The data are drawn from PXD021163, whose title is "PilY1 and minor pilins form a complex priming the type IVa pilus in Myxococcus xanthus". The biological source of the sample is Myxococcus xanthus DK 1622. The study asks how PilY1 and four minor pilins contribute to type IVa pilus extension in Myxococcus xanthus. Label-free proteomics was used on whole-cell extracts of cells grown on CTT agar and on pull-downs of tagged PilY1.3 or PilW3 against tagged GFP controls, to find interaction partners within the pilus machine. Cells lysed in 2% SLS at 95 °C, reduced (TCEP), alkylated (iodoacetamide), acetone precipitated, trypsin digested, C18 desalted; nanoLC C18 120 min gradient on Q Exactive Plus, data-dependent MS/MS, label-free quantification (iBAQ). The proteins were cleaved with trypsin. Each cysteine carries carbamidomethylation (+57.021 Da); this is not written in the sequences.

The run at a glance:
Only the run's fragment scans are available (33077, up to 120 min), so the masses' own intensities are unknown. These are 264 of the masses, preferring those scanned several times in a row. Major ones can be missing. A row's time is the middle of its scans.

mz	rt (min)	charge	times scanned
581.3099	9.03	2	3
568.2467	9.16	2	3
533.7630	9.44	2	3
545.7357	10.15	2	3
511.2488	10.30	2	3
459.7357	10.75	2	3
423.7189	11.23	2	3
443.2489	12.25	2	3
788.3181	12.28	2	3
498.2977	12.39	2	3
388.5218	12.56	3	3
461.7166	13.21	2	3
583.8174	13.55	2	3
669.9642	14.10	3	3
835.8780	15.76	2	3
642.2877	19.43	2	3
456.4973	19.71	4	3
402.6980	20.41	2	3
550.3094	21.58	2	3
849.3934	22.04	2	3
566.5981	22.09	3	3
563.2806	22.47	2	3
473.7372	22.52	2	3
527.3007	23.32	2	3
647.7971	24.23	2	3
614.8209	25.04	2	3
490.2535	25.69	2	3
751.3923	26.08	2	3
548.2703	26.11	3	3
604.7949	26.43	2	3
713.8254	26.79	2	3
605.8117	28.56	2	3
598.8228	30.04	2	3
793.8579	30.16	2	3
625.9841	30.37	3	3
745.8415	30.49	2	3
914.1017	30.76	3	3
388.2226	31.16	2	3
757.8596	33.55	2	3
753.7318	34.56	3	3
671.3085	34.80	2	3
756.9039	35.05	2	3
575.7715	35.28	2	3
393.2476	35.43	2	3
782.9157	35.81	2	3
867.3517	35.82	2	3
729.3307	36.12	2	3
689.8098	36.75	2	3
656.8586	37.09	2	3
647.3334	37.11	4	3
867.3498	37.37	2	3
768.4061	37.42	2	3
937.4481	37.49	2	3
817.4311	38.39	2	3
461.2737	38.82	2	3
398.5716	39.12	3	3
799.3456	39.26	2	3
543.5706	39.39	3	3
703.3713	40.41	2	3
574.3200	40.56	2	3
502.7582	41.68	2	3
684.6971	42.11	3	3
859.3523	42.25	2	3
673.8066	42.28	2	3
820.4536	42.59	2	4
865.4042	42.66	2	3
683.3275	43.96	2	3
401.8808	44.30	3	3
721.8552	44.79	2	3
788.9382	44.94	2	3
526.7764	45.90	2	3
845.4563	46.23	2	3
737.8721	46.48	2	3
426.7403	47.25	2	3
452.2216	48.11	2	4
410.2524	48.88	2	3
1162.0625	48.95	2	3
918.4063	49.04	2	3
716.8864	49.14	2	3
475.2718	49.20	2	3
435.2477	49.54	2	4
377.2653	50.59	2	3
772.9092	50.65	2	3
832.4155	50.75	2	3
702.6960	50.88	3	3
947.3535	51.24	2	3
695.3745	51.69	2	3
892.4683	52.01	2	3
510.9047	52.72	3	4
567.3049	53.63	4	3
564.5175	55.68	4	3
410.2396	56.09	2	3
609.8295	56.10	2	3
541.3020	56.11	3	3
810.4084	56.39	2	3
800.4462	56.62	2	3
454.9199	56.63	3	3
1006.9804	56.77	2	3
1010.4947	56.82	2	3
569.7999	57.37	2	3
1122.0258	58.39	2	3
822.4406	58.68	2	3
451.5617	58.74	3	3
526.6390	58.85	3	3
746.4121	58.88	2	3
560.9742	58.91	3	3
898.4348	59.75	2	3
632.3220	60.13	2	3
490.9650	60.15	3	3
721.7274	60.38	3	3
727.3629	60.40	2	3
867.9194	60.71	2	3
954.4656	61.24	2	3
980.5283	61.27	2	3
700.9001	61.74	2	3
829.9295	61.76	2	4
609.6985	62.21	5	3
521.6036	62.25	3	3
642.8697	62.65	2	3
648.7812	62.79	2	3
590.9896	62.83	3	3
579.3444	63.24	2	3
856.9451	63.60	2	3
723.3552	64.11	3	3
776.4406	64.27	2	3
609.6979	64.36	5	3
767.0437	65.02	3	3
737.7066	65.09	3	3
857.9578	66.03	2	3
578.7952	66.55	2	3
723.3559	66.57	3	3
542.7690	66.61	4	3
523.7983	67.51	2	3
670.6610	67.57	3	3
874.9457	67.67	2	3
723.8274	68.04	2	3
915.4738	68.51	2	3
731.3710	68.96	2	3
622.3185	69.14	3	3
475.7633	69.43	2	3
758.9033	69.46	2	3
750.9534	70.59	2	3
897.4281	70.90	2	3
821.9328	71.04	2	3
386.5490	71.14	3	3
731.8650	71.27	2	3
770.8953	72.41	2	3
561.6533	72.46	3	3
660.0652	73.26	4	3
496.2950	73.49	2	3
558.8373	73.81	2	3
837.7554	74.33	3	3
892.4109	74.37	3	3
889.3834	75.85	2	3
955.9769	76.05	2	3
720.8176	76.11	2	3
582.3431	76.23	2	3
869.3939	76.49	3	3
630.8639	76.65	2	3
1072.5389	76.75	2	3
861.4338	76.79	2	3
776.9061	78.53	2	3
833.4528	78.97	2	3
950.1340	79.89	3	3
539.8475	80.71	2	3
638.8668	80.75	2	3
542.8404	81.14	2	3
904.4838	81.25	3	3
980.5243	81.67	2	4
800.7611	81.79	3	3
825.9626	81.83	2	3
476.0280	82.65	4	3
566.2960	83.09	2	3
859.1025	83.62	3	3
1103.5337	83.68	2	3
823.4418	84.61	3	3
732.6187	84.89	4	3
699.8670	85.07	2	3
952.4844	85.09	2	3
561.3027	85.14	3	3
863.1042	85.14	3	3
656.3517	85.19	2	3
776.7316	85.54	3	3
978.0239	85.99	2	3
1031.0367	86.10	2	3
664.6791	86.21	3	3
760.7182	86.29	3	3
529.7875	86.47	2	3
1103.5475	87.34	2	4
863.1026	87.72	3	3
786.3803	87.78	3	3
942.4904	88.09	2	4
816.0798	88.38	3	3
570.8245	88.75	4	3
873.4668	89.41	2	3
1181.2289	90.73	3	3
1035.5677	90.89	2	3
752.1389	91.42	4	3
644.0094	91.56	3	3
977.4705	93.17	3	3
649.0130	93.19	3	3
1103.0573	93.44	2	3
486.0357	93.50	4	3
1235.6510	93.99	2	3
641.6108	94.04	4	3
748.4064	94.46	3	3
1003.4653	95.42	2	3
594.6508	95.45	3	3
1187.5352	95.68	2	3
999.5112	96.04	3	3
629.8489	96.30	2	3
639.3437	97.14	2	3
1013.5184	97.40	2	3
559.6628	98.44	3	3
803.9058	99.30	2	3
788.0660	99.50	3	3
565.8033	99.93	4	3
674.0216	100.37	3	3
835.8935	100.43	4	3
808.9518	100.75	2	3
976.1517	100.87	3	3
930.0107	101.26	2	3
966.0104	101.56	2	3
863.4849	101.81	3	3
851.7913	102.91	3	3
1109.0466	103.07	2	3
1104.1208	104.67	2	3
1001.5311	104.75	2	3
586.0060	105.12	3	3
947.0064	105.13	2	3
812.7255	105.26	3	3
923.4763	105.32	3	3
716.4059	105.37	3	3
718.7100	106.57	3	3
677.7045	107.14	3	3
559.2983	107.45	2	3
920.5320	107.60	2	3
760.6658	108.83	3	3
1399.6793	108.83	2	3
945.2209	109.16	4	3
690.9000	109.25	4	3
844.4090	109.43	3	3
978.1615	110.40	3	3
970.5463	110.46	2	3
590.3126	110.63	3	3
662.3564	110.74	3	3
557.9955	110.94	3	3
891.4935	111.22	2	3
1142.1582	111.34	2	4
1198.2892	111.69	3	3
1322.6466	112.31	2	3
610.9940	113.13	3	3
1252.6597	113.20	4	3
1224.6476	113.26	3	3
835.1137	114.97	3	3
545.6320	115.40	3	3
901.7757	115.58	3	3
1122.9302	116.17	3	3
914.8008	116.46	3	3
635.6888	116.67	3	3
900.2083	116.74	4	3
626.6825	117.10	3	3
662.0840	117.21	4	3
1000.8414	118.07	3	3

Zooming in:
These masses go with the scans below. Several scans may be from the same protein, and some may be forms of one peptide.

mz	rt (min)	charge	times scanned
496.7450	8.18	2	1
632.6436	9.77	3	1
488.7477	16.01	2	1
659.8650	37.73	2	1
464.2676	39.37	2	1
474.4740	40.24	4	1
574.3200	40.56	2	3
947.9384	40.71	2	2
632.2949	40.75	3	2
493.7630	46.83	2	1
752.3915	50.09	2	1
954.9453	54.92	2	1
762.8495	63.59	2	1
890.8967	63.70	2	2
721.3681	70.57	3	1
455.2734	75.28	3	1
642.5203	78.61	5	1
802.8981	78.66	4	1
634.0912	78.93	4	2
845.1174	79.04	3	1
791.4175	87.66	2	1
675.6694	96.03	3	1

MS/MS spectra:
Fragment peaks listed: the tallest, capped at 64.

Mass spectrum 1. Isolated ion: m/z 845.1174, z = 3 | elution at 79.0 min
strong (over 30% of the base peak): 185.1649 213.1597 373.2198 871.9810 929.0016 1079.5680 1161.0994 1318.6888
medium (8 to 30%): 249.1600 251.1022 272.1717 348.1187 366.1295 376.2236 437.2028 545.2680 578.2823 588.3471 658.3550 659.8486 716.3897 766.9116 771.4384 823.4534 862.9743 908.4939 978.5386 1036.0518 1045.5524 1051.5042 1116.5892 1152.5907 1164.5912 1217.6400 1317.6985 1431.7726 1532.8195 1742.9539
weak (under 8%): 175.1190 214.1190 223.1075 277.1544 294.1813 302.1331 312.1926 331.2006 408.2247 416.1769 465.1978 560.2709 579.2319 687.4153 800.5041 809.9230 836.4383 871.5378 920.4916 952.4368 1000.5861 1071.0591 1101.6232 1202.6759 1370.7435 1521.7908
Fragment assignments: 175.1190 = y1+, 185.1649 = a2+, 213.1597 = b2+, 214.1190 = VN internal, 223.1075 = YS-CO internal, 249.1600 = LY-CO internal, 251.1022 = YS internal, 272.1717 = y2+, 277.1544 = LY internal, 294.1813 = PLT-H2O internal, 302.1331 = SDV internal, 312.1926 = PLT internal, 348.1187 = YSD-H2O internal, 366.1295 = YSD internal, 373.2198 = y3+, 376.2236 = b3+, 416.1769 = SDVN internal, 465.1978 = YSDV internal, 545.2680 = y5+, 560.2709 = b5-H2O+, 578.2823 = b5+, 658.3550 = y6+, 659.8486 = y12++, 716.3897 = y13++, 766.9116 = y14++, 771.4384 = y7+, 823.4534 = y15++, 862.9743 = y16-H2O++, 871.9810 = y16++, 908.4939 = y8+, 920.4916 = y17-NH3++, 929.0016 = y17++, 978.5386 = y18++, 1036.0518 = y19++, 1045.5524 = y9+, 1071.0591 = y20-NH3++, 1079.5680 = y20++, 1116.5892 = y10+, 1152.5907 = y21-NH3++, 1161.0994 = y21++, 1217.6400 = y11+, 1318.6888 = y12+, 1431.7726 = y13+, 1532.8195 = y14+, 1742.9539 = y16+
Candidate peptides:
#1 VLYSDVNPLTITTAHHLLGDTPR [99%]
Probably mixed in: APGFDTTEALVALQTR, charge 2, m/z 845.45; its peaks: 588.3471 = y5+, 687.4153 = y6+, 800.5041 = y7+, 871.5378 = y8+, 1000.5861 = y9+, 1101.6232 = y10+, 1202.6759 = y11+, 1317.6985 = y12+, 1521.7908 = y14+

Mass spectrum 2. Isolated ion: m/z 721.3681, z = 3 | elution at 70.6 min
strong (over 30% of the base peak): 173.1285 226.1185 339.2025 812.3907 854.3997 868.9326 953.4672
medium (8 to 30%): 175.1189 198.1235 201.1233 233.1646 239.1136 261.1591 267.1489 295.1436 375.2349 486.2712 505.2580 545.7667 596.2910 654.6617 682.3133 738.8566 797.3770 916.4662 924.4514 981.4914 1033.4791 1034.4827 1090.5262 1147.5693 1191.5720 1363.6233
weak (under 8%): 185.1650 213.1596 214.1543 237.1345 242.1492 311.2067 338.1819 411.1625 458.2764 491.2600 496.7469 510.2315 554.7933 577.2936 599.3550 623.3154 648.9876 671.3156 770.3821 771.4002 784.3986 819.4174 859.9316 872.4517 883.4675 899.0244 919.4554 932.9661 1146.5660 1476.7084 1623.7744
Fragment assignments: 173.1285 = a2+, 175.1189 = y1+, 198.1235 = PQ-CO internal, 201.1233 = b2+, 214.1543 = QI-CO internal, 226.1185 = PQ internal, 233.1646 = IF-CO internal, 237.1345 = HV internal, 239.1136 = TH internal, 242.1492 = QI internal, 261.1591 = IF internal, 338.1819 = THV internal, 339.2025 = PQI internal, 375.2349 = y3+, 411.1625 = GDTH internal, 486.2712 = PQIF internal, 545.7667 = y10++, 577.2936 = y5+, 596.2910 = y11++, 599.3550 = PQIFI internal, 654.6617 = y18+++, 682.3133 = y13++, 738.8566 = y14++, 784.3986 = b15-H2O++, 797.3770 = y7+, 812.3907 = y15++, 854.3997 = y8+, 859.9316 = y16-H2O++, 868.9326 = y16++, 924.4514 = y17-NH3++, 932.9661 = y17++, 953.4672 = y9+, 981.4914 = y18++, 1090.5262 = y10+, 1191.5720 = y11+, 1363.6233 = y13+, 1476.7084 = y14+, 1623.7744 = y15+
Candidate peptides:
#1 TVPQIFIGDTHVGGYSDLSR [99%]

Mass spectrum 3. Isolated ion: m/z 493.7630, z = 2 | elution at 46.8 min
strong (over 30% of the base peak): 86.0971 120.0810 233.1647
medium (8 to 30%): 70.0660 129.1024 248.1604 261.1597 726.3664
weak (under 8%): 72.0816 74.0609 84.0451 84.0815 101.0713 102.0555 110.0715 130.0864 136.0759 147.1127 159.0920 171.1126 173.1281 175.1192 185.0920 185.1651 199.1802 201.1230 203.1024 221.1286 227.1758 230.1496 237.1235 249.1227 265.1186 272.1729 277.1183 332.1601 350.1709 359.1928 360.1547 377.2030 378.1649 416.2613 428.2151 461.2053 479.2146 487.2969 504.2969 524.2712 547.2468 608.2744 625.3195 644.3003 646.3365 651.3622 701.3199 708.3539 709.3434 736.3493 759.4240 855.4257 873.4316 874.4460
Fragment assignments: 74.0609 = immonium T, 84.0451 = immonium E-H2O, 84.0815 = immonium K-NH3, 86.0971 = immonium L/I, 102.0555 = immonium E, 120.0810 = immonium F, 129.1024 = y1-H2O+, 130.0864 = y1-NH3+, 147.1127 = y1+, 185.0920 = TT-H2O internal, 203.1024 = TT internal, 221.1286 = FT-CO internal, 230.1496 = y2-H2O+, 233.1647 = a2+, 248.1604 = y2+, 249.1227 = FT internal, 261.1597 = b2+, 277.1183 = FE internal, 332.1601 = FTT-H2O internal, 350.1709 = FTT internal, 359.1928 = y3-H2O+, 360.1547 = TFE-H2O internal, 377.2030 = y3+, 378.1649 = TFE internal, 428.2151 = y7-H2O++, 479.2146 = TTFE internal, 524.2712 = y4+, 625.3195 = y5+, 708.3539 = y6-H2O+, 709.3434 = y6-NH3+, 726.3664 = y6+, 855.4257 = y7-H2O+, 873.4316 = y7+
Candidate peptides:
#1 LFTTFETK [99%]

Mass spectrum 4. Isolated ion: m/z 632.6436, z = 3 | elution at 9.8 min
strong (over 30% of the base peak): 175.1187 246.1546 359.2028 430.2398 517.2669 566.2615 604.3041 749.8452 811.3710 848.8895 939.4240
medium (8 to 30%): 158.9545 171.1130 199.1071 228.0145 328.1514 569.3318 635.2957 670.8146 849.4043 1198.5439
Fragment assignments: 171.1130 = PT-CO internal, 175.1187 = y1+, 199.1071 = PT internal, 359.2028 = y3+, 430.2398 = y4+, 635.2957 = y12++, 670.8146 = y13++, 749.8452 = y15++, 811.3710 = y7+, 848.8895 = y17++, 939.4240 = y8+, 1198.5439 = y11+
Candidate peptides:
#1 KAPTGTAASTAQDEHAPSR [99%]

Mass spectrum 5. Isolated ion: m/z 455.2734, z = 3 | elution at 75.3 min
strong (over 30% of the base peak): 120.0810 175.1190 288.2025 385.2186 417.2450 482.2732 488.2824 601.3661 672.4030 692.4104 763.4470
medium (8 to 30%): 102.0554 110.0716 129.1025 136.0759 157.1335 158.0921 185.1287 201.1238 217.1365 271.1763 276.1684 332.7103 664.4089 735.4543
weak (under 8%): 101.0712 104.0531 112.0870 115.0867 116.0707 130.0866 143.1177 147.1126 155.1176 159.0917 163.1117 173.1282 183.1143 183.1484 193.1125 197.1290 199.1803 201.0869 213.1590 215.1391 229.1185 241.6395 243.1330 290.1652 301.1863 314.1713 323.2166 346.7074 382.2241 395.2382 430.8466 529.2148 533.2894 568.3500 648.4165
Fragment assignments: 102.0554 = immonium E, 112.0870 = immonium R-NH3, 157.1335 = LA-CO internal, 158.0921 = y1-NH3+, 175.1190 = y1+, 185.1287 = LA internal, 193.1125 = b3++, 201.0869 = AE internal, 201.1238 = a2+, 215.1391 = EL-CO internal, 229.1185 = b2+, 241.6395 = b4++, 243.1330 = EL internal, 271.1763 = y2-NH3+, 288.2025 = y2+, 290.1652 = b5++, 301.1863 = y5++, 314.1713 = LAE internal, 346.7074 = b6++, 382.2241 = b7++, 385.2186 = b3+, 417.2450 = y3+, 482.2732 = b4+, 488.2824 = y4+, 568.3500 = y10++, 601.3661 = y5+, 664.4089 = a6+, 672.4030 = y6+, 692.4104 = b6+, 735.4543 = a7+, 763.4470 = b7+
Candidate peptides:
#1 DLRPPLALAELR [99%]

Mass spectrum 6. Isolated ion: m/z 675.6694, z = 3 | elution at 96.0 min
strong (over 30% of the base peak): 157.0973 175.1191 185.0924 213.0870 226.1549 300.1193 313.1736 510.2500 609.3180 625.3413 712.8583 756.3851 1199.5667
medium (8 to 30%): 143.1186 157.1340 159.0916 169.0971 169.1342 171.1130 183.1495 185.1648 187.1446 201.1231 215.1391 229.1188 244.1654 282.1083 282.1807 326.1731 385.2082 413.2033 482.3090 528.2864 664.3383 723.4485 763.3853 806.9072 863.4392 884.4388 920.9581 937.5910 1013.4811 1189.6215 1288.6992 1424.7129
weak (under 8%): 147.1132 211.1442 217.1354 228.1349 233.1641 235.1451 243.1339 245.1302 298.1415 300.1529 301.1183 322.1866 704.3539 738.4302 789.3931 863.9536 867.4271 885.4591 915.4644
Fragment assignments: 157.0973 = a2+, 159.0916 = immonium W, 175.1191 = y1+, 185.0924 = b2+, 201.1231 = LS internal, 213.0870 = PD internal, 226.1549 = PK internal, 229.1188 = DL internal, 282.1083 = b3-H2O+, 300.1193 = b3+, 322.1866 = y2+, 326.1731 = PDL internal, 385.2082 = a4+, 413.2033 = b4+, 510.2500 = y4+, 609.3180 = y5+, 664.3383 = y10++, 704.3539 = y11-NH3++, 712.8583 = y11++, 756.3851 = y6+, 763.3853 = y12++, 806.9072 = y13++, 863.4392 = y14++, 867.4271 = y7-NH3+, 884.4388 = y7+, 920.9581 = y15++, 1013.4811 = y8+, 1199.5667 = y9+, 1424.7129 = y11+
Candidate peptides:
#1 SPDLSTPKWEQFVGMFR [99%]

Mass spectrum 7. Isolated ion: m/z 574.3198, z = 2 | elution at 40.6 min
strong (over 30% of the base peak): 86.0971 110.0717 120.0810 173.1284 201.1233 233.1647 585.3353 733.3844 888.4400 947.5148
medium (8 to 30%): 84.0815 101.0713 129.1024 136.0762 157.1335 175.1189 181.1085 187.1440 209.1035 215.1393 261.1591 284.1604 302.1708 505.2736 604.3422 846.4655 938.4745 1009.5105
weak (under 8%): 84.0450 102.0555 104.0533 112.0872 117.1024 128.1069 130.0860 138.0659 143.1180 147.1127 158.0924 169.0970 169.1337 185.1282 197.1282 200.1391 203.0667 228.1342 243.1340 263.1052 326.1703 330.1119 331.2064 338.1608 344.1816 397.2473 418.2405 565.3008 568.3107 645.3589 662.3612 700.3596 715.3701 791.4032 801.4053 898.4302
Fragment assignments: 84.0450 = immonium E-H2O, 86.0971 = immonium L/I, 102.0555 = immonium E, 112.0872 = immonium R-NH3, 158.0924 = y1-NH3+, 173.1284 = a2+, 175.1189 = y1+, 187.1440 = TL-CO internal, 197.1282 = TL-H2O internal, 201.1233 = b2+, 215.1393 = TL internal, 243.1340 = LE internal, 284.1604 = b3-H2O+, 302.1708 = b3+, 326.1703 = TLE-H2O internal, 331.2064 = y3+, 344.1816 = TLE internal, 397.2473 = b4-H2O+, 418.2405 = y4+, 505.2736 = y5+, 604.3422 = y6+, 715.3701 = y7-H2O+, 733.3844 = y7+, 846.4655 = y8+, 947.5148 = y9+
Candidate peptides:
#1 TVTLEVSSGVR [99%]
Probably mixed in: HAFESLGVMR, charge 2, m/z 573.79; its peaks: 209.1035 = b2+, 662.3612 = y6+, 791.4032 = y7+, 938.4745 = y8+, 1009.5105 = y9+

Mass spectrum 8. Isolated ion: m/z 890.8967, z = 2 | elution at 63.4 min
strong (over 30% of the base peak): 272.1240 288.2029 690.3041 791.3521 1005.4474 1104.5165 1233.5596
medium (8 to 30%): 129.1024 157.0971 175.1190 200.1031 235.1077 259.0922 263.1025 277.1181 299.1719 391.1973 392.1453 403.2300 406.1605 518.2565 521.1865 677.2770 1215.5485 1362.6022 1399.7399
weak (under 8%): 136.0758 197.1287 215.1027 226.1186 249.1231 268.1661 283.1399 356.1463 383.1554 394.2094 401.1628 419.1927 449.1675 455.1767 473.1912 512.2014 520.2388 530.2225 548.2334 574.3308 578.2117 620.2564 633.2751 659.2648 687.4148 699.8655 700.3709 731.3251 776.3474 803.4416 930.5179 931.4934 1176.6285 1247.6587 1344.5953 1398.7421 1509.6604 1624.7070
Fragment assignments: 129.1024 = a2+, 157.0971 = b2+, 175.1190 = y1+, 215.1027 = VD internal, 235.1077 = DF-CO internal, 249.1231 = FE-CO internal, 259.0922 = EE internal, 263.1025 = DF internal, 272.1240 = b3+, 277.1181 = FE internal, 288.2029 = y2+, 391.1973 = a4+, 392.1453 = DFE internal, 403.2300 = y3+, 406.1605 = FEE internal, 419.1927 = b4+, 473.1912 = EEVD internal, 518.2565 = y4+, 520.2388 = a5+, 521.1865 = DFEE internal, 530.2225 = b5-H2O+, 548.2334 = b5+, 659.2648 = b6-H2O+, 677.2770 = b6+, 690.3041 = y6+, 776.3474 = b7+, 791.3521 = y7+, 1005.4474 = y9+, 1104.5165 = y10+, 1215.5485 = y11-H2O+, 1233.5596 = y11+, 1344.5953 = y12-H2O+, 1362.6022 = y12+, 1509.6604 = y13+, 1624.7070 = y14+
Candidate peptides:
#1 GVDFEEVDVTGDDDLR [99%]
Probably mixed in: AQVAPAPQPAPVAAPGQSVQDISLQAR, charge 3, m/z 889.81; its peaks: 200.1031 = b2+, 299.1719 = b3+, 574.3308 = y5+, 687.4148 = y6+, 931.4934 = b10+, 1398.7421 = y13+

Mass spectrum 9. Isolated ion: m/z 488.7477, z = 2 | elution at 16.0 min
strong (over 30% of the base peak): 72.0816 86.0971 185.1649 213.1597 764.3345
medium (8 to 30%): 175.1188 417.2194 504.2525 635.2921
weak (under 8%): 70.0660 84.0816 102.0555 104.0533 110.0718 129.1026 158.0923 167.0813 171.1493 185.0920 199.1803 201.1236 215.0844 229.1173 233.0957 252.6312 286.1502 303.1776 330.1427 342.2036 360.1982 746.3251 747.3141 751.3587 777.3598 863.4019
Fragment assignments: 72.0816 = immonium V, 86.0971 = immonium L/I, 102.0555 = immonium E, 104.0533 = immonium M, 158.0923 = y1-NH3+, 175.1188 = y1+, 185.1649 = a2+, 201.1236 = VE-CO internal, 213.1597 = b2+, 229.1173 = VE internal, 252.6312 = y5++, 286.1502 = y2-NH3+, 303.1776 = y2+, 330.1427 = SGGQ internal, 342.2036 = b3+, 360.1982 = y3+, 417.2194 = y4+, 504.2525 = y5+, 635.2921 = y6+, 746.3251 = y7-H2O+, 747.3141 = y7-NH3+, 764.3345 = y7+, 863.4019 = y8+
Candidate peptides:
#1 LVEMSGGQR [99%]

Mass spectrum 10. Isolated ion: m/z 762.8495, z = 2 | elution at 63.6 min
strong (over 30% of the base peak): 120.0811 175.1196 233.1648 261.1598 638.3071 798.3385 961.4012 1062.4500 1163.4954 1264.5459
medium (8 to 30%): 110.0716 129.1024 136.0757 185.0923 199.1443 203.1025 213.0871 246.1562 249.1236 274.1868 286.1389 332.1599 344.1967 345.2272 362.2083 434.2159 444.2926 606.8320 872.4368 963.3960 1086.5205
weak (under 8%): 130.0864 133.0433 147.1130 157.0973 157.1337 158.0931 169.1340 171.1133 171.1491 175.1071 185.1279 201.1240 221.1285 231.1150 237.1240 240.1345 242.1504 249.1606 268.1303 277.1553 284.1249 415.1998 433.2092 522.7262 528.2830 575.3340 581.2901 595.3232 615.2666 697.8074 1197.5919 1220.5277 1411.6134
Fragment assignments: 120.0811 = immonium F, 133.0433 = immonium C(cam), 136.0757 = immonium Y, 158.0931 = y1-NH3+, 175.1071 = TT-CO internal, 175.1196 = y1+, 185.0923 = TT-H2O internal, 203.1025 = TT internal, 221.1285 = FT-CO internal, 231.1150 = FT-H2O internal, 233.1648 = a2+, 249.1236 = FT internal, 261.1598 = b2+, 274.1868 = y2+, 344.1967 = b3-H2O+, 362.2083 = b3+, 434.2159 = y3+, 522.7262 = y8-H2O++, 581.2901 = y4+, 638.3071 = y5+, 798.3385 = y6+, 961.4012 = y7+, 1062.4500 = y8+, 1163.4954 = y9+, 1264.5459 = y10+, 1411.6134 = y11+
Candidate peptides:
#1 IFTTTYCGFCVR [99%]

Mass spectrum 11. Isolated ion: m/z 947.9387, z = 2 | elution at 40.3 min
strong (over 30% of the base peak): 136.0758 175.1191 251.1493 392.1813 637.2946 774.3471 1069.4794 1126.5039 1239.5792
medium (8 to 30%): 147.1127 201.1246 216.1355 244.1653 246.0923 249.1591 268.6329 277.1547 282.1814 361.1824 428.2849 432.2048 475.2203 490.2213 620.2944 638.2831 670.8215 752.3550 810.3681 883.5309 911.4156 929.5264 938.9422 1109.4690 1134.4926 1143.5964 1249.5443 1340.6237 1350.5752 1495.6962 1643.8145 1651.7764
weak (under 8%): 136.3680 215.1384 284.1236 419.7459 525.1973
Fragment assignments: 136.0758 = immonium Y, 175.1191 = y1+, 215.1384 = TL internal, 249.1591 = a2+, 277.1547 = b2+, 361.1824 = y3+, 392.1813 = b3+, 490.2213 = y4+, 620.2944 = y11++, 637.2946 = y5+, 638.2831 = b5-H2O+, 670.8215 = y12++, 752.3550 = y13++, 774.3471 = y6+, 911.4156 = y7+, 938.9422 = p-H2O++, 1069.4794 = y9+, 1109.4690 = y10-NH3+, 1126.5039 = y10+, 1239.5792 = y11+, 1340.6237 = y12+
Candidate peptides:
#1 IYDYTLGGTHHFEADR [99%]

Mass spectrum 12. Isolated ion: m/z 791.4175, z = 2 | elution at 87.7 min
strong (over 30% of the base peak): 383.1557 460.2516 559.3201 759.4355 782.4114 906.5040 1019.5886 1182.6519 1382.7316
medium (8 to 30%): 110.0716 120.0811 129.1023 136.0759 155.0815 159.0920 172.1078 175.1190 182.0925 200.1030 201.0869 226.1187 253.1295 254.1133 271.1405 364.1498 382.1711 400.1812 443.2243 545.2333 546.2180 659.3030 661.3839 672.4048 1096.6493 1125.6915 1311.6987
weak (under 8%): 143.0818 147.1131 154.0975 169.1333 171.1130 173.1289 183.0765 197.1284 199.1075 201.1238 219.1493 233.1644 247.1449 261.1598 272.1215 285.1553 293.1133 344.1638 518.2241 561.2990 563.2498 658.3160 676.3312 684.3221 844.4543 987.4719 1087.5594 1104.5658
Fragment assignments: 120.0811 = immonium F, 136.0759 = immonium Y, 143.0818 = AA internal, 169.1333 = VP-CO internal, 172.1078 = a2+, 173.1289 = SL-CO internal, 175.1190 = y1+, 182.0925 = b2-H2O+, 183.0765 = b2-NH3+, 197.1284 = VP internal, 200.1030 = b2+, 201.0869 = AE internal, 201.1238 = SL internal, 233.1644 = LF-CO internal, 253.1295 = b3-H2O+, 254.1133 = b3-NH3+, 261.1598 = LF internal, 271.1405 = b3+, 293.1133 = EY internal, 364.1498 = AEY internal, 382.1711 = b4-H2O+, 383.1557 = b4-NH3+, 400.1812 = b4+, 443.2243 = y4-NH3+, 460.2516 = y4+, 545.2333 = b5-H2O+, 546.2180 = b5-NH3+, 559.3201 = y5+, 563.2498 = b5+, 658.3160 = b6-H2O+, 659.3030 = b6-NH3+, 672.4048 = y6+, 676.3312 = b6+, 759.4355 = y7+, 782.4114 = p-H2O++, 906.5040 = y8+, 1019.5886 = y9+, 1104.5658 = b10-H2O+, 1182.6519 = y10+, 1311.6987 = y11+, 1382.7316 = y12+
Candidate peptides:
#1 QAAEYLFSLVPSTR [99%]

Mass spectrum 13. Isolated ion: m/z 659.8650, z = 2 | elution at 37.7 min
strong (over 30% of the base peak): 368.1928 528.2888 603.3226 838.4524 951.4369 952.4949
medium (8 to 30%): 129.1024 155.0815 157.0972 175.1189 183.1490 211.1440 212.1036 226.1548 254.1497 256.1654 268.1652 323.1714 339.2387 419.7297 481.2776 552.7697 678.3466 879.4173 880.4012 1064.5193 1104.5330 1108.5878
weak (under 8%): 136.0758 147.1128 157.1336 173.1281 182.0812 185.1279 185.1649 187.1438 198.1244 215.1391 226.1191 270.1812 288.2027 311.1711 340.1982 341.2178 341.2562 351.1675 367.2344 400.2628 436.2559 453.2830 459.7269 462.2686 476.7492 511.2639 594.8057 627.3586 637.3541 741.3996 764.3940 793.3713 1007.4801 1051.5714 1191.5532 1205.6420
Fragment assignments: 129.1024 = GV-CO internal, 155.0815 = PG internal, 157.0972 = GV internal, 175.1189 = y1+, 183.1490 = a2+, 211.1440 = b2+, 212.1036 = NP internal, 254.1497 = PGV internal, 268.1652 = b3+, 311.1711 = VNP internal, 339.2387 = a4+, 367.2344 = b4+, 368.1928 = PGVN internal, 419.7297 = y8++, 453.2830 = a5+, 476.7492 = y9++, 481.2776 = b5+, 511.2639 = y5-NH3+, 528.2888 = y5+, 594.8057 = y12-NH3++, 603.3226 = y12++, 627.3586 = y6+, 741.3996 = y7+, 838.4524 = y8+, 952.4949 = y9+, 1051.5714 = y10+, 1108.5878 = y11+, 1205.6420 = y12+
Candidate peptides:
#1 IPGVNPNVPNAAR [99%]

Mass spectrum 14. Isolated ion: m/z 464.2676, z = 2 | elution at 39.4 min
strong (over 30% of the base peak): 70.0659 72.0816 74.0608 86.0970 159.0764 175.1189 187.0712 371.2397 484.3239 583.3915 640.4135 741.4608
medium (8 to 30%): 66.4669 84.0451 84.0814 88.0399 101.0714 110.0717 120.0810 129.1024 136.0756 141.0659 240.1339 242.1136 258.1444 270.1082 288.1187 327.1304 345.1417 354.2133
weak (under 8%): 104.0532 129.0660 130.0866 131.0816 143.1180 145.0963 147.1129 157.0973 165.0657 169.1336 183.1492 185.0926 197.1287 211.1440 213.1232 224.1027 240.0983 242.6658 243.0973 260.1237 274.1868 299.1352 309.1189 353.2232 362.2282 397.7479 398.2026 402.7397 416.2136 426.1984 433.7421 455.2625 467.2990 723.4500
Fragment assignments: 70.0659 = immonium P, 72.0816 = immonium V, 74.0608 = immonium T, 86.0970 = immonium L/I, 88.0399 = a1+, 129.1024 = GV-CO internal, 157.0973 = GV internal, 159.0764 = a2+, 169.1336 = PV-CO internal, 175.1189 = y1+, 183.1492 = LP-CO internal, 187.0712 = b2+, 197.1287 = PV internal, 211.1440 = LP internal, 240.1339 = TGV-H2O internal, 242.6658 = y4++, 258.1444 = TGV internal, 260.1237 = a3+, 270.1082 = b3-H2O+, 274.1868 = y2+, 288.1187 = b3+, 327.1304 = b4-H2O+, 345.1417 = b4+, 354.2133 = y3-NH3+, 362.2282 = y7-H2O++, 371.2397 = y3+, 397.7479 = y8-H2O++, 426.1984 = b5-H2O+, 455.2625 = p-H2O++, 467.2990 = y4-NH3+, 484.3239 = y4+, 583.3915 = y5+, 640.4135 = y6+, 723.4500 = y7-H2O+, 741.4608 = y7+
Candidate peptides:
#1 DATGVLPVR [99%]

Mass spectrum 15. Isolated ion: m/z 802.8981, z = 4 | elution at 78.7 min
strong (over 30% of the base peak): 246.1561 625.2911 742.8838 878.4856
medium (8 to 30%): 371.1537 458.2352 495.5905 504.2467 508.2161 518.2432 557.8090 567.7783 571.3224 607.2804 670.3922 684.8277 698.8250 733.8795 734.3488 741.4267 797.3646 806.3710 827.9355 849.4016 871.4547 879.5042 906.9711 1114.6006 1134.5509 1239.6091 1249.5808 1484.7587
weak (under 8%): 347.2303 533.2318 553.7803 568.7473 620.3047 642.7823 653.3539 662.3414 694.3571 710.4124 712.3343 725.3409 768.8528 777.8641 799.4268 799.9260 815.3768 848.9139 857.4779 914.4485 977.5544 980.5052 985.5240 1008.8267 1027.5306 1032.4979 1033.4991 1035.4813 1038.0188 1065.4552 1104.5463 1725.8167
Fragment assignments: 246.1561 = y2+, 371.1537 = PTGD internal, 458.2352 = y4+, 495.5905 = y14+++, 508.2161 = PTGDH internal, 518.2432 = b9++, 557.8090 = y10++, 567.7783 = b10++, 571.3224 = y5+, 607.2804 = PTGDHV internal, 625.2911 = b11++, 670.3922 = y6+, 694.3571 = y13++, 698.8250 = b12++, 712.3343 = b7+, 725.3409 = b13-H2O++, 733.8795 = y14-H2O++, 734.3488 = b13++, 741.4267 = y7+, 742.8838 = y14++, 768.8528 = b14-H2O++, 777.8641 = b14++, 797.3646 = b15-H2O++, 799.4268 = y15++, 799.9260 = y15++ M+1, 806.3710 = b15++, 827.9355 = y16++, 849.4016 = b8+, 871.4547 = y17++, 878.4856 = y8+, 906.9711 = y18++, 977.5544 = y9+, 980.5052 = y19++, 1008.8267 = y28+++, 1032.4979 = y29+++, 1035.4813 = b9+, 1038.0188 = y20++, 1134.5509 = b10+, 1249.5808 = b11+, 1484.7587 = y14+
Candidate peptides:
#1 LAADGFHHWVDFASGLPTGDHVHAVLPDAR [99%]

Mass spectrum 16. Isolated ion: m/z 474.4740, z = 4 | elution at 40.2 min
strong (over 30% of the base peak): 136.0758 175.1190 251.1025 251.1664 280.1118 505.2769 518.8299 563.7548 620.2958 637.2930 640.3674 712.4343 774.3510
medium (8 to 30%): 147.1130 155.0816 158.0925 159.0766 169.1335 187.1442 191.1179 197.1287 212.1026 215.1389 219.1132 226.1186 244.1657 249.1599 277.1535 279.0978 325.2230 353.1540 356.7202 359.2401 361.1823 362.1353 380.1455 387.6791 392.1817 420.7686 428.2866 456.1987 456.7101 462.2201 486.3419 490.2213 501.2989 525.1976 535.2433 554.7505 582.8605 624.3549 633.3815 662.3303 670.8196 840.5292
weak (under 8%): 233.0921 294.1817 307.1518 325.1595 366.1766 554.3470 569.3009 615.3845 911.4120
Same neutral mass as scan 11, in a different charge state and at about the same time. Recurring here: that scan's y1+, y3+, y4+, y5+, y6+, y7+, y11++ and y12++.
Fragment assignments: 136.0758 = immonium Y, 158.0925 = y1-NH3+, 159.0766 = GT internal, 175.1190 = y1+, 187.1442 = TL-CO internal, 197.1287 = TL-H2O internal, 215.1389 = TL internal, 249.1599 = a2+, 251.1025 = YD-CO internal, 277.1535 = b2+, 279.0978 = YD internal, 353.1540 = GGTH internal, 361.1823 = y3+, 362.1353 = DYT-H2O internal, 380.1455 = DYT internal, 387.6791 = y6++, 392.1817 = b3+, 490.2213 = y4+, 535.2433 = y9++, 554.7505 = y10-H2O++, 563.7548 = y10++, 620.2958 = y11++, 637.2930 = y5+, 670.8196 = y12++, 774.3510 = y6+, 911.4120 = y7+
Candidate peptides:
#1 IYDYTLGGTHHFEADR [99%]
Probably mixed in: GPTGAPVKPEVVLR, charge 3, m/z 473.95; its peaks: 155.0816 = b2+, 486.3419 = y4+, 615.3845 = y5+, 712.4343 = y6+, 840.5292 = y7+

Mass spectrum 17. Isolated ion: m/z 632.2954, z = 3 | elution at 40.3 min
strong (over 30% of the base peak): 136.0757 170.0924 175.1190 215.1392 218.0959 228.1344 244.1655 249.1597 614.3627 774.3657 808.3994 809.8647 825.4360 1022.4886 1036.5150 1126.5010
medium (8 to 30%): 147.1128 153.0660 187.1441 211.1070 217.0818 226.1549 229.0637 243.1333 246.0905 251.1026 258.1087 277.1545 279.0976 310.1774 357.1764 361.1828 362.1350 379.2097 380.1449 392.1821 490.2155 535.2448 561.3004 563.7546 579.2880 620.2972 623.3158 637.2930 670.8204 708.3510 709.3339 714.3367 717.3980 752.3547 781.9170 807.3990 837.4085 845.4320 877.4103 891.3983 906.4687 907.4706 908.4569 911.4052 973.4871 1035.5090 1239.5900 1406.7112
The same neutral mass as scan 11, in a different charge state and at about the same time. Shared peaks include that scan's y3+, y5+, y7+, y10+, y11+, y11++, y12++ and y13++.
Fragment assignments: 136.0757 = immonium Y, 175.1190 = y1+, 249.1597 = a2+, 277.1545 = b2+, 361.1828 = y3+, 362.1350 = DYT-H2O internal, 380.1449 = DYT internal, 392.1821 = b3+, 535.2448 = y9++, 563.7546 = y10++, 620.2972 = y11++, 637.2930 = y5+, 670.8204 = y12++, 752.3547 = y13++, 809.8647 = y14++, 891.3983 = y15++, 911.4052 = y7+, 1126.5010 = y10+, 1239.5900 = y11+
Candidate peptides:
#1 IYDYTLGGTHHFEADR [99%]
Probably mixed in: VQEVVEAEGFR, charge 2, m/z 631.82; its peaks: 228.1344 = b2+, 357.1764 = b3+, 379.2097 = y3+, 579.2880 = y5+, 807.3990 = y7+, 906.4687 = y8+, 1035.5090 = y9+

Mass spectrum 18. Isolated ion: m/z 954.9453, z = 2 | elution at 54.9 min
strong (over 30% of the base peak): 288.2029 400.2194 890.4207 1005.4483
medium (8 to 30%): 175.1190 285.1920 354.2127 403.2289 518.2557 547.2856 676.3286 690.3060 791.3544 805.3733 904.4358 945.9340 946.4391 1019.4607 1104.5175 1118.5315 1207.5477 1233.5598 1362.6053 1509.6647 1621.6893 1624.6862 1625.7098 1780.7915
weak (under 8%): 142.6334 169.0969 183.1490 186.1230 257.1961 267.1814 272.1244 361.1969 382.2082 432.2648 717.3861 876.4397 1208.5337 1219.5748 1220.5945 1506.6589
Compared with scan 8, this peptide measures about 128.10 Da heavier. The peaks in common include scan 8's y6+, y7+, y9+, y10+, y11+, y12+, y13+ and y14+. Shifted by that mass: that scan's b2+ to 285.1920 (b3+ here), b3+ to 400.2194 (b4+ here), b4+ to 547.2856 (b5+ here), b5+ to 676.3286 (b6+ here), b6+ to 805.3733 (b7+ here).
Fragment assignments: 169.0969 = b2-NH3+, 175.1190 = y1+, 186.1230 = b2+, 257.1961 = a3+, 267.1814 = b3-H2O+, 272.1244 = GVD internal, 285.1920 = b3+, 288.2029 = y2+, 382.2082 = b4-H2O+, 400.2194 = b4+, 403.2289 = y3+, 518.2557 = y4+, 547.2856 = b5+, 676.3286 = b6+, 690.3060 = y6+, 791.3544 = y7+, 805.3733 = b7+, 876.4397 = a8+, 890.4207 = y8+, 904.4358 = b8+, 945.9340 = p-H2O++, 946.4391 = p-NH3++, 1005.4483 = y9+, 1019.4607 = b9+, 1104.5175 = y10+, 1118.5315 = b10+, 1219.5748 = b11+, 1233.5598 = y11+, 1362.6053 = y12+, 1506.6589 = b14+, 1509.6647 = y13+, 1621.6893 = b15+, 1624.6862 = y14+, 1780.7915 = y16+
Candidate peptides:
#1 KGVDFEEVDVTGDDDLR [99%]

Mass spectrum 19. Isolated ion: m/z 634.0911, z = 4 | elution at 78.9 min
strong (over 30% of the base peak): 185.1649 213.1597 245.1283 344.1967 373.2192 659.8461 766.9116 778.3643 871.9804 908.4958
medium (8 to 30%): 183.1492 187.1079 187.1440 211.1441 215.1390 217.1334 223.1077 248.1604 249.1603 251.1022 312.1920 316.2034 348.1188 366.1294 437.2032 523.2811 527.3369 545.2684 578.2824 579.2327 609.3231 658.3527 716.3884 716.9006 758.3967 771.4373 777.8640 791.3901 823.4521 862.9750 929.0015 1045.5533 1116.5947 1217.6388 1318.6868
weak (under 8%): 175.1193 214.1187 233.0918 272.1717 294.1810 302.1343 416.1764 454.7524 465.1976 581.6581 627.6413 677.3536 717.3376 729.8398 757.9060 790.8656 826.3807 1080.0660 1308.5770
Same neutral mass as scan 1, in a different charge state and at about the same time. Shared peaks include scan 1's y11+, y12+, y12++, y13++, y14++, y15++, y16++ and y17++.
Fragment assignments: 175.1193 = y1+, 183.1492 = PL-CO internal, 185.1649 = a2+, 187.1440 = LT-CO internal, 211.1441 = PL internal, 213.1597 = b2+, 214.1187 = VN internal, 215.1390 = LT internal, 223.1077 = YS-CO internal, 233.0918 = YS-H2O internal, 251.1022 = YS internal, 272.1717 = y2+, 294.1810 = PLT-H2O internal, 302.1343 = SDV internal, 312.1920 = PLT internal, 348.1188 = YSD-H2O internal, 366.1294 = YSD internal, 373.2192 = y3+, 416.1764 = SDVN internal, 454.7524 = y8++, 465.1976 = YSDV internal, 523.2811 = y9++, 545.2684 = y5+, 578.2824 = b5+, 581.6581 = y16+++, 609.3231 = y11++, 658.3527 = y6+, 659.8461 = y12++, 677.3536 = b6+, 716.3884 = y13++, 757.9060 = y14-H2O++, 758.3967 = y14-NH3++, 766.9116 = y14++, 771.4373 = y7+, 791.3901 = b7+, 823.4521 = y15++, 862.9750 = y16-H2O++, 871.9804 = y16++, 908.4958 = y8+, 929.0015 = y17++, 1045.5533 = y9+, 1116.5947 = y10+, 1217.6388 = y11+, 1318.6868 = y12+
Candidate peptides:
#1 VLYSDVNPLTITTAHHLLGDTPR [99%]

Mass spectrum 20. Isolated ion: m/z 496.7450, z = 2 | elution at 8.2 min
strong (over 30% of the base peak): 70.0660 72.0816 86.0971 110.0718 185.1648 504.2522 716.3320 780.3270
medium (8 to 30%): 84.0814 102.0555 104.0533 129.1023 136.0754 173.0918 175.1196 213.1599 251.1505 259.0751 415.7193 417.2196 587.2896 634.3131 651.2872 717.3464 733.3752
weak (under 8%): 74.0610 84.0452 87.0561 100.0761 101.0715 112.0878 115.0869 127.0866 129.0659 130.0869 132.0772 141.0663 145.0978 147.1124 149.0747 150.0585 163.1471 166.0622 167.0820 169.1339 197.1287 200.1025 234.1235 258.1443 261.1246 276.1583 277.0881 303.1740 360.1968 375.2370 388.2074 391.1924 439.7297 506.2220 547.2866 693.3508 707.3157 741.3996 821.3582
Against scan 9, this peptide measures about 15.99 Da heavier. Recurring here: that scan's b2+, y1+, y2+, y3+, y4+ and y5+. Shifted by that mass: that scan's y6+ to 651.2872, y7+ to 780.3270.
Fragment assignments: 72.0816 = immonium V, 84.0452 = immonium E-H2O, 86.0971 = immonium L/I, 101.0715 = immonium Q, 102.0555 = immonium E, 104.0533 = immonium M, 112.0878 = immonium R-NH3, 175.1196 = y1+, 185.1648 = a2+, 213.1599 = b2+, 303.1740 = y2+, 360.1968 = y3+, 417.2196 = y4+, 504.2522 = y5+, 587.2896 = y6-CH4SO+, 651.2872 = y6+, 716.3320 = y7-CH4SO+, 780.3270 = y7+
Candidate peptides:
#1 LVEM(ox)SGGQR [99%]

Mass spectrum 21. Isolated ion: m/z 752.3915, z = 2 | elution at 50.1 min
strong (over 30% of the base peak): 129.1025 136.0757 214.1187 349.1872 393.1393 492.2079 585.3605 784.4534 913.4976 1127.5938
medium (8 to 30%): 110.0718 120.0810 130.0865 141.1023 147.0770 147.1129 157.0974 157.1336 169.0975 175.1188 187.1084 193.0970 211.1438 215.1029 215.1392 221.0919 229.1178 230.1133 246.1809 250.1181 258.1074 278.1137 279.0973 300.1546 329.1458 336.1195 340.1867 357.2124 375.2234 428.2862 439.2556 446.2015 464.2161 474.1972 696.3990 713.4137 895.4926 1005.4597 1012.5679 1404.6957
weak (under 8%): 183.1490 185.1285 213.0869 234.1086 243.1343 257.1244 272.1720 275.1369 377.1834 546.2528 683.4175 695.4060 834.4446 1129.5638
Fragment assignments: 129.1025 = a2+, 130.0865 = y1-NH3+, 136.0757 = immonium Y, 147.1129 = y1+, 157.0974 = b2+, 183.1490 = PL-CO internal, 187.1084 = DV-CO internal, 193.0970 = GY-CO internal, 211.1438 = PL internal, 214.1187 = b3+, 215.1029 = DV internal, 215.1392 = LE-CO internal, 221.0919 = GY internal, 229.1178 = VE internal, 243.1343 = LE internal, 246.1809 = y2+, 278.1137 = GGY internal, 279.0973 = YD internal, 300.1546 = VEA internal, 329.1458 = EAQ internal, 336.1195 = GYD internal, 340.1867 = PLE internal, 349.1872 = a4+, 357.2124 = y3-H2O+, 375.2234 = y3+, 377.1834 = b4+, 393.1393 = GGYD internal, 439.2556 = PLEV internal, 464.2161 = a5+, 474.1972 = b5-H2O+, 492.2079 = b5+, 585.3605 = y5+, 695.4060 = y6-H2O+, 696.3990 = y6-NH3+, 713.4137 = y6+, 784.4534 = y7+, 895.4926 = y8-H2O+, 913.4976 = y8+, 1012.5679 = y9+, 1127.5938 = y10+, 1404.6957 = y13+
Candidate peptides:
#1 VGGYDVEAQPLEVK [99%]

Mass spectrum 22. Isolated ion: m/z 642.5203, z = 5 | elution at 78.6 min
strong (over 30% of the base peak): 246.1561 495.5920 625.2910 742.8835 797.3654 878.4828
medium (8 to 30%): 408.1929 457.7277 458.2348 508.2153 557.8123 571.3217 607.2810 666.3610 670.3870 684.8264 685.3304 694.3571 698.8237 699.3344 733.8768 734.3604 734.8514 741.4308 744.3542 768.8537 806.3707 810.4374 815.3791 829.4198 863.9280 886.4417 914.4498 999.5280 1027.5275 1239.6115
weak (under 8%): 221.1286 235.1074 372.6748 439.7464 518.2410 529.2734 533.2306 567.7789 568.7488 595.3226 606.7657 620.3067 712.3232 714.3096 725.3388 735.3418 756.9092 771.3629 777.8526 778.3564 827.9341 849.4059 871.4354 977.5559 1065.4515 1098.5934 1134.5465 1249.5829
The same neutral mass as scan 15, in a different charge state and at about the same time. Recurring here: that scan's y7+, y8+, y9+, y10++, y13++, y14++, y14+++ and y16++.
Fragment assignments: 246.1561 = y2+, 439.7464 = y8++, 458.2348 = y4+, 495.5920 = y14+++, 508.2153 = PTGDH internal, 518.2410 = b9++, 557.8123 = y10++, 567.7789 = b10++, 571.3217 = y5+, 607.2810 = PTGDHV internal, 625.2910 = b11++, 670.3870 = y6+, 694.3571 = y13++, 698.8237 = b12++, 725.3388 = b13-H2O++, 733.8768 = y14-H2O++, 734.3604 = y14-NH3++, 741.4308 = y7+, 742.8835 = y14++, 768.8537 = b14-H2O++, 777.8526 = b14++, 778.3564 = b14++ M+1, 797.3654 = b15-H2O++, 806.3707 = b15++, 827.9341 = y16++, 849.4059 = b8+, 878.4828 = y8+, 977.5559 = y9+, 1134.5465 = b10+, 1249.5829 = b11+
Candidate peptides:
#1 LAADGFHHWVDFASGLPTGDHVHAVLPDAR [99%]

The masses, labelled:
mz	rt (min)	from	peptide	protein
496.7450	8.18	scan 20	LVEM(ox)SGGQR	Glutaredoxin (Q1D2S0)
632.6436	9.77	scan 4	KAPTGTAASTAQDEHAPSR	Serine/threonine protein kinase (Q1CYT6)
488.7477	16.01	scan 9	LVEMSGGQR	Glutaredoxin (Q1D2S0)
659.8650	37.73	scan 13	IPGVNPNVPNAAR	Methyltransferase (Q1DA09)
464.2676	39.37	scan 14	DATGVLPVR	Methyltransferase (Q1DA09)
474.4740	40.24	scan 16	IYDYTLGGTHHFEADR	Methyltransferase (Q1DA09)
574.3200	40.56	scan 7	TVTLEVSSGVR	yajC
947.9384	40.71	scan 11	IYDYTLGGTHHFEADR	Methyltransferase (Q1DA09)
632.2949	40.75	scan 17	IYDYTLGGTHHFEADR	Methyltransferase (Q1DA09)
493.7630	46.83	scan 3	LFTTFETK	Methyltransferase (Q1DA09)
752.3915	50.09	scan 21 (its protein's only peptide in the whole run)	VGGYDVEAQPLEVK	ABC transporter, ATP-binding protein (Q1D2T8) (rests on one peptide)
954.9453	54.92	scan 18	KGVDFEEVDVTGDDDLR	Glutaredoxin (Q1D2S0)
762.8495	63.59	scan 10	IFTTTYCGFCVR	Glutaredoxin (Q1D2S0)
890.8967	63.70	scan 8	GVDFEEVDVTGDDDLR	Glutaredoxin (Q1D2S0)
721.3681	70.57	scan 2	TVPQIFIGDTHVGGYSDLSR	Glutaredoxin (Q1D2S0)
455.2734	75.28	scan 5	DLRPPLALAELR	Serine/threonine protein kinase (Q1CYT6)
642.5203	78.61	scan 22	LAADGFHHWVDFASGLPTGDHVHAVLPDAR	Methyltransferase (Q1DA09)
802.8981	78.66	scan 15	LAADGFHHWVDFASGLPTGDHVHAVLPDAR	Methyltransferase (Q1DA09)
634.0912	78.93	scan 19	VLYSDVNPLTITTAHHLLGDTPR	Methyltransferase (Q1DA09)
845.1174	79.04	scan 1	VLYSDVNPLTITTAHHLLGDTPR	Methyltransferase (Q1DA09)
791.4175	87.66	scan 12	QAAEYLFSLVPSTR	Methyltransferase (Q1DA09)
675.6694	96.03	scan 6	SPDLSTPKWEQFVGMFR	Methyltransferase (Q1DA09)

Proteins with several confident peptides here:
- Scans 1, 3, 6, 11, 12, 13, 14, 15, 16, 17, 19 and 22: 8 peptides of Methyltransferase (MXAN_2293, Q1DA09). These scans cover residues 9-51, 68-120, 183-207 and 231-239 of its 269 residues.
- Scans 2, 8, 9, 10, 18 and 20: 5 peptides of Glutaredoxin (MXAN_4896, Q1D2S0). These scans cover residues 6-17, 25-41 and 44-72 of its 85 residues.
- Scans 4 and 5: 2 peptides of Serine/threonine protein kinase (MXAN_6312, Q1CYT6). These scans cover residues 361-379 and 510-521 of its 691 residues.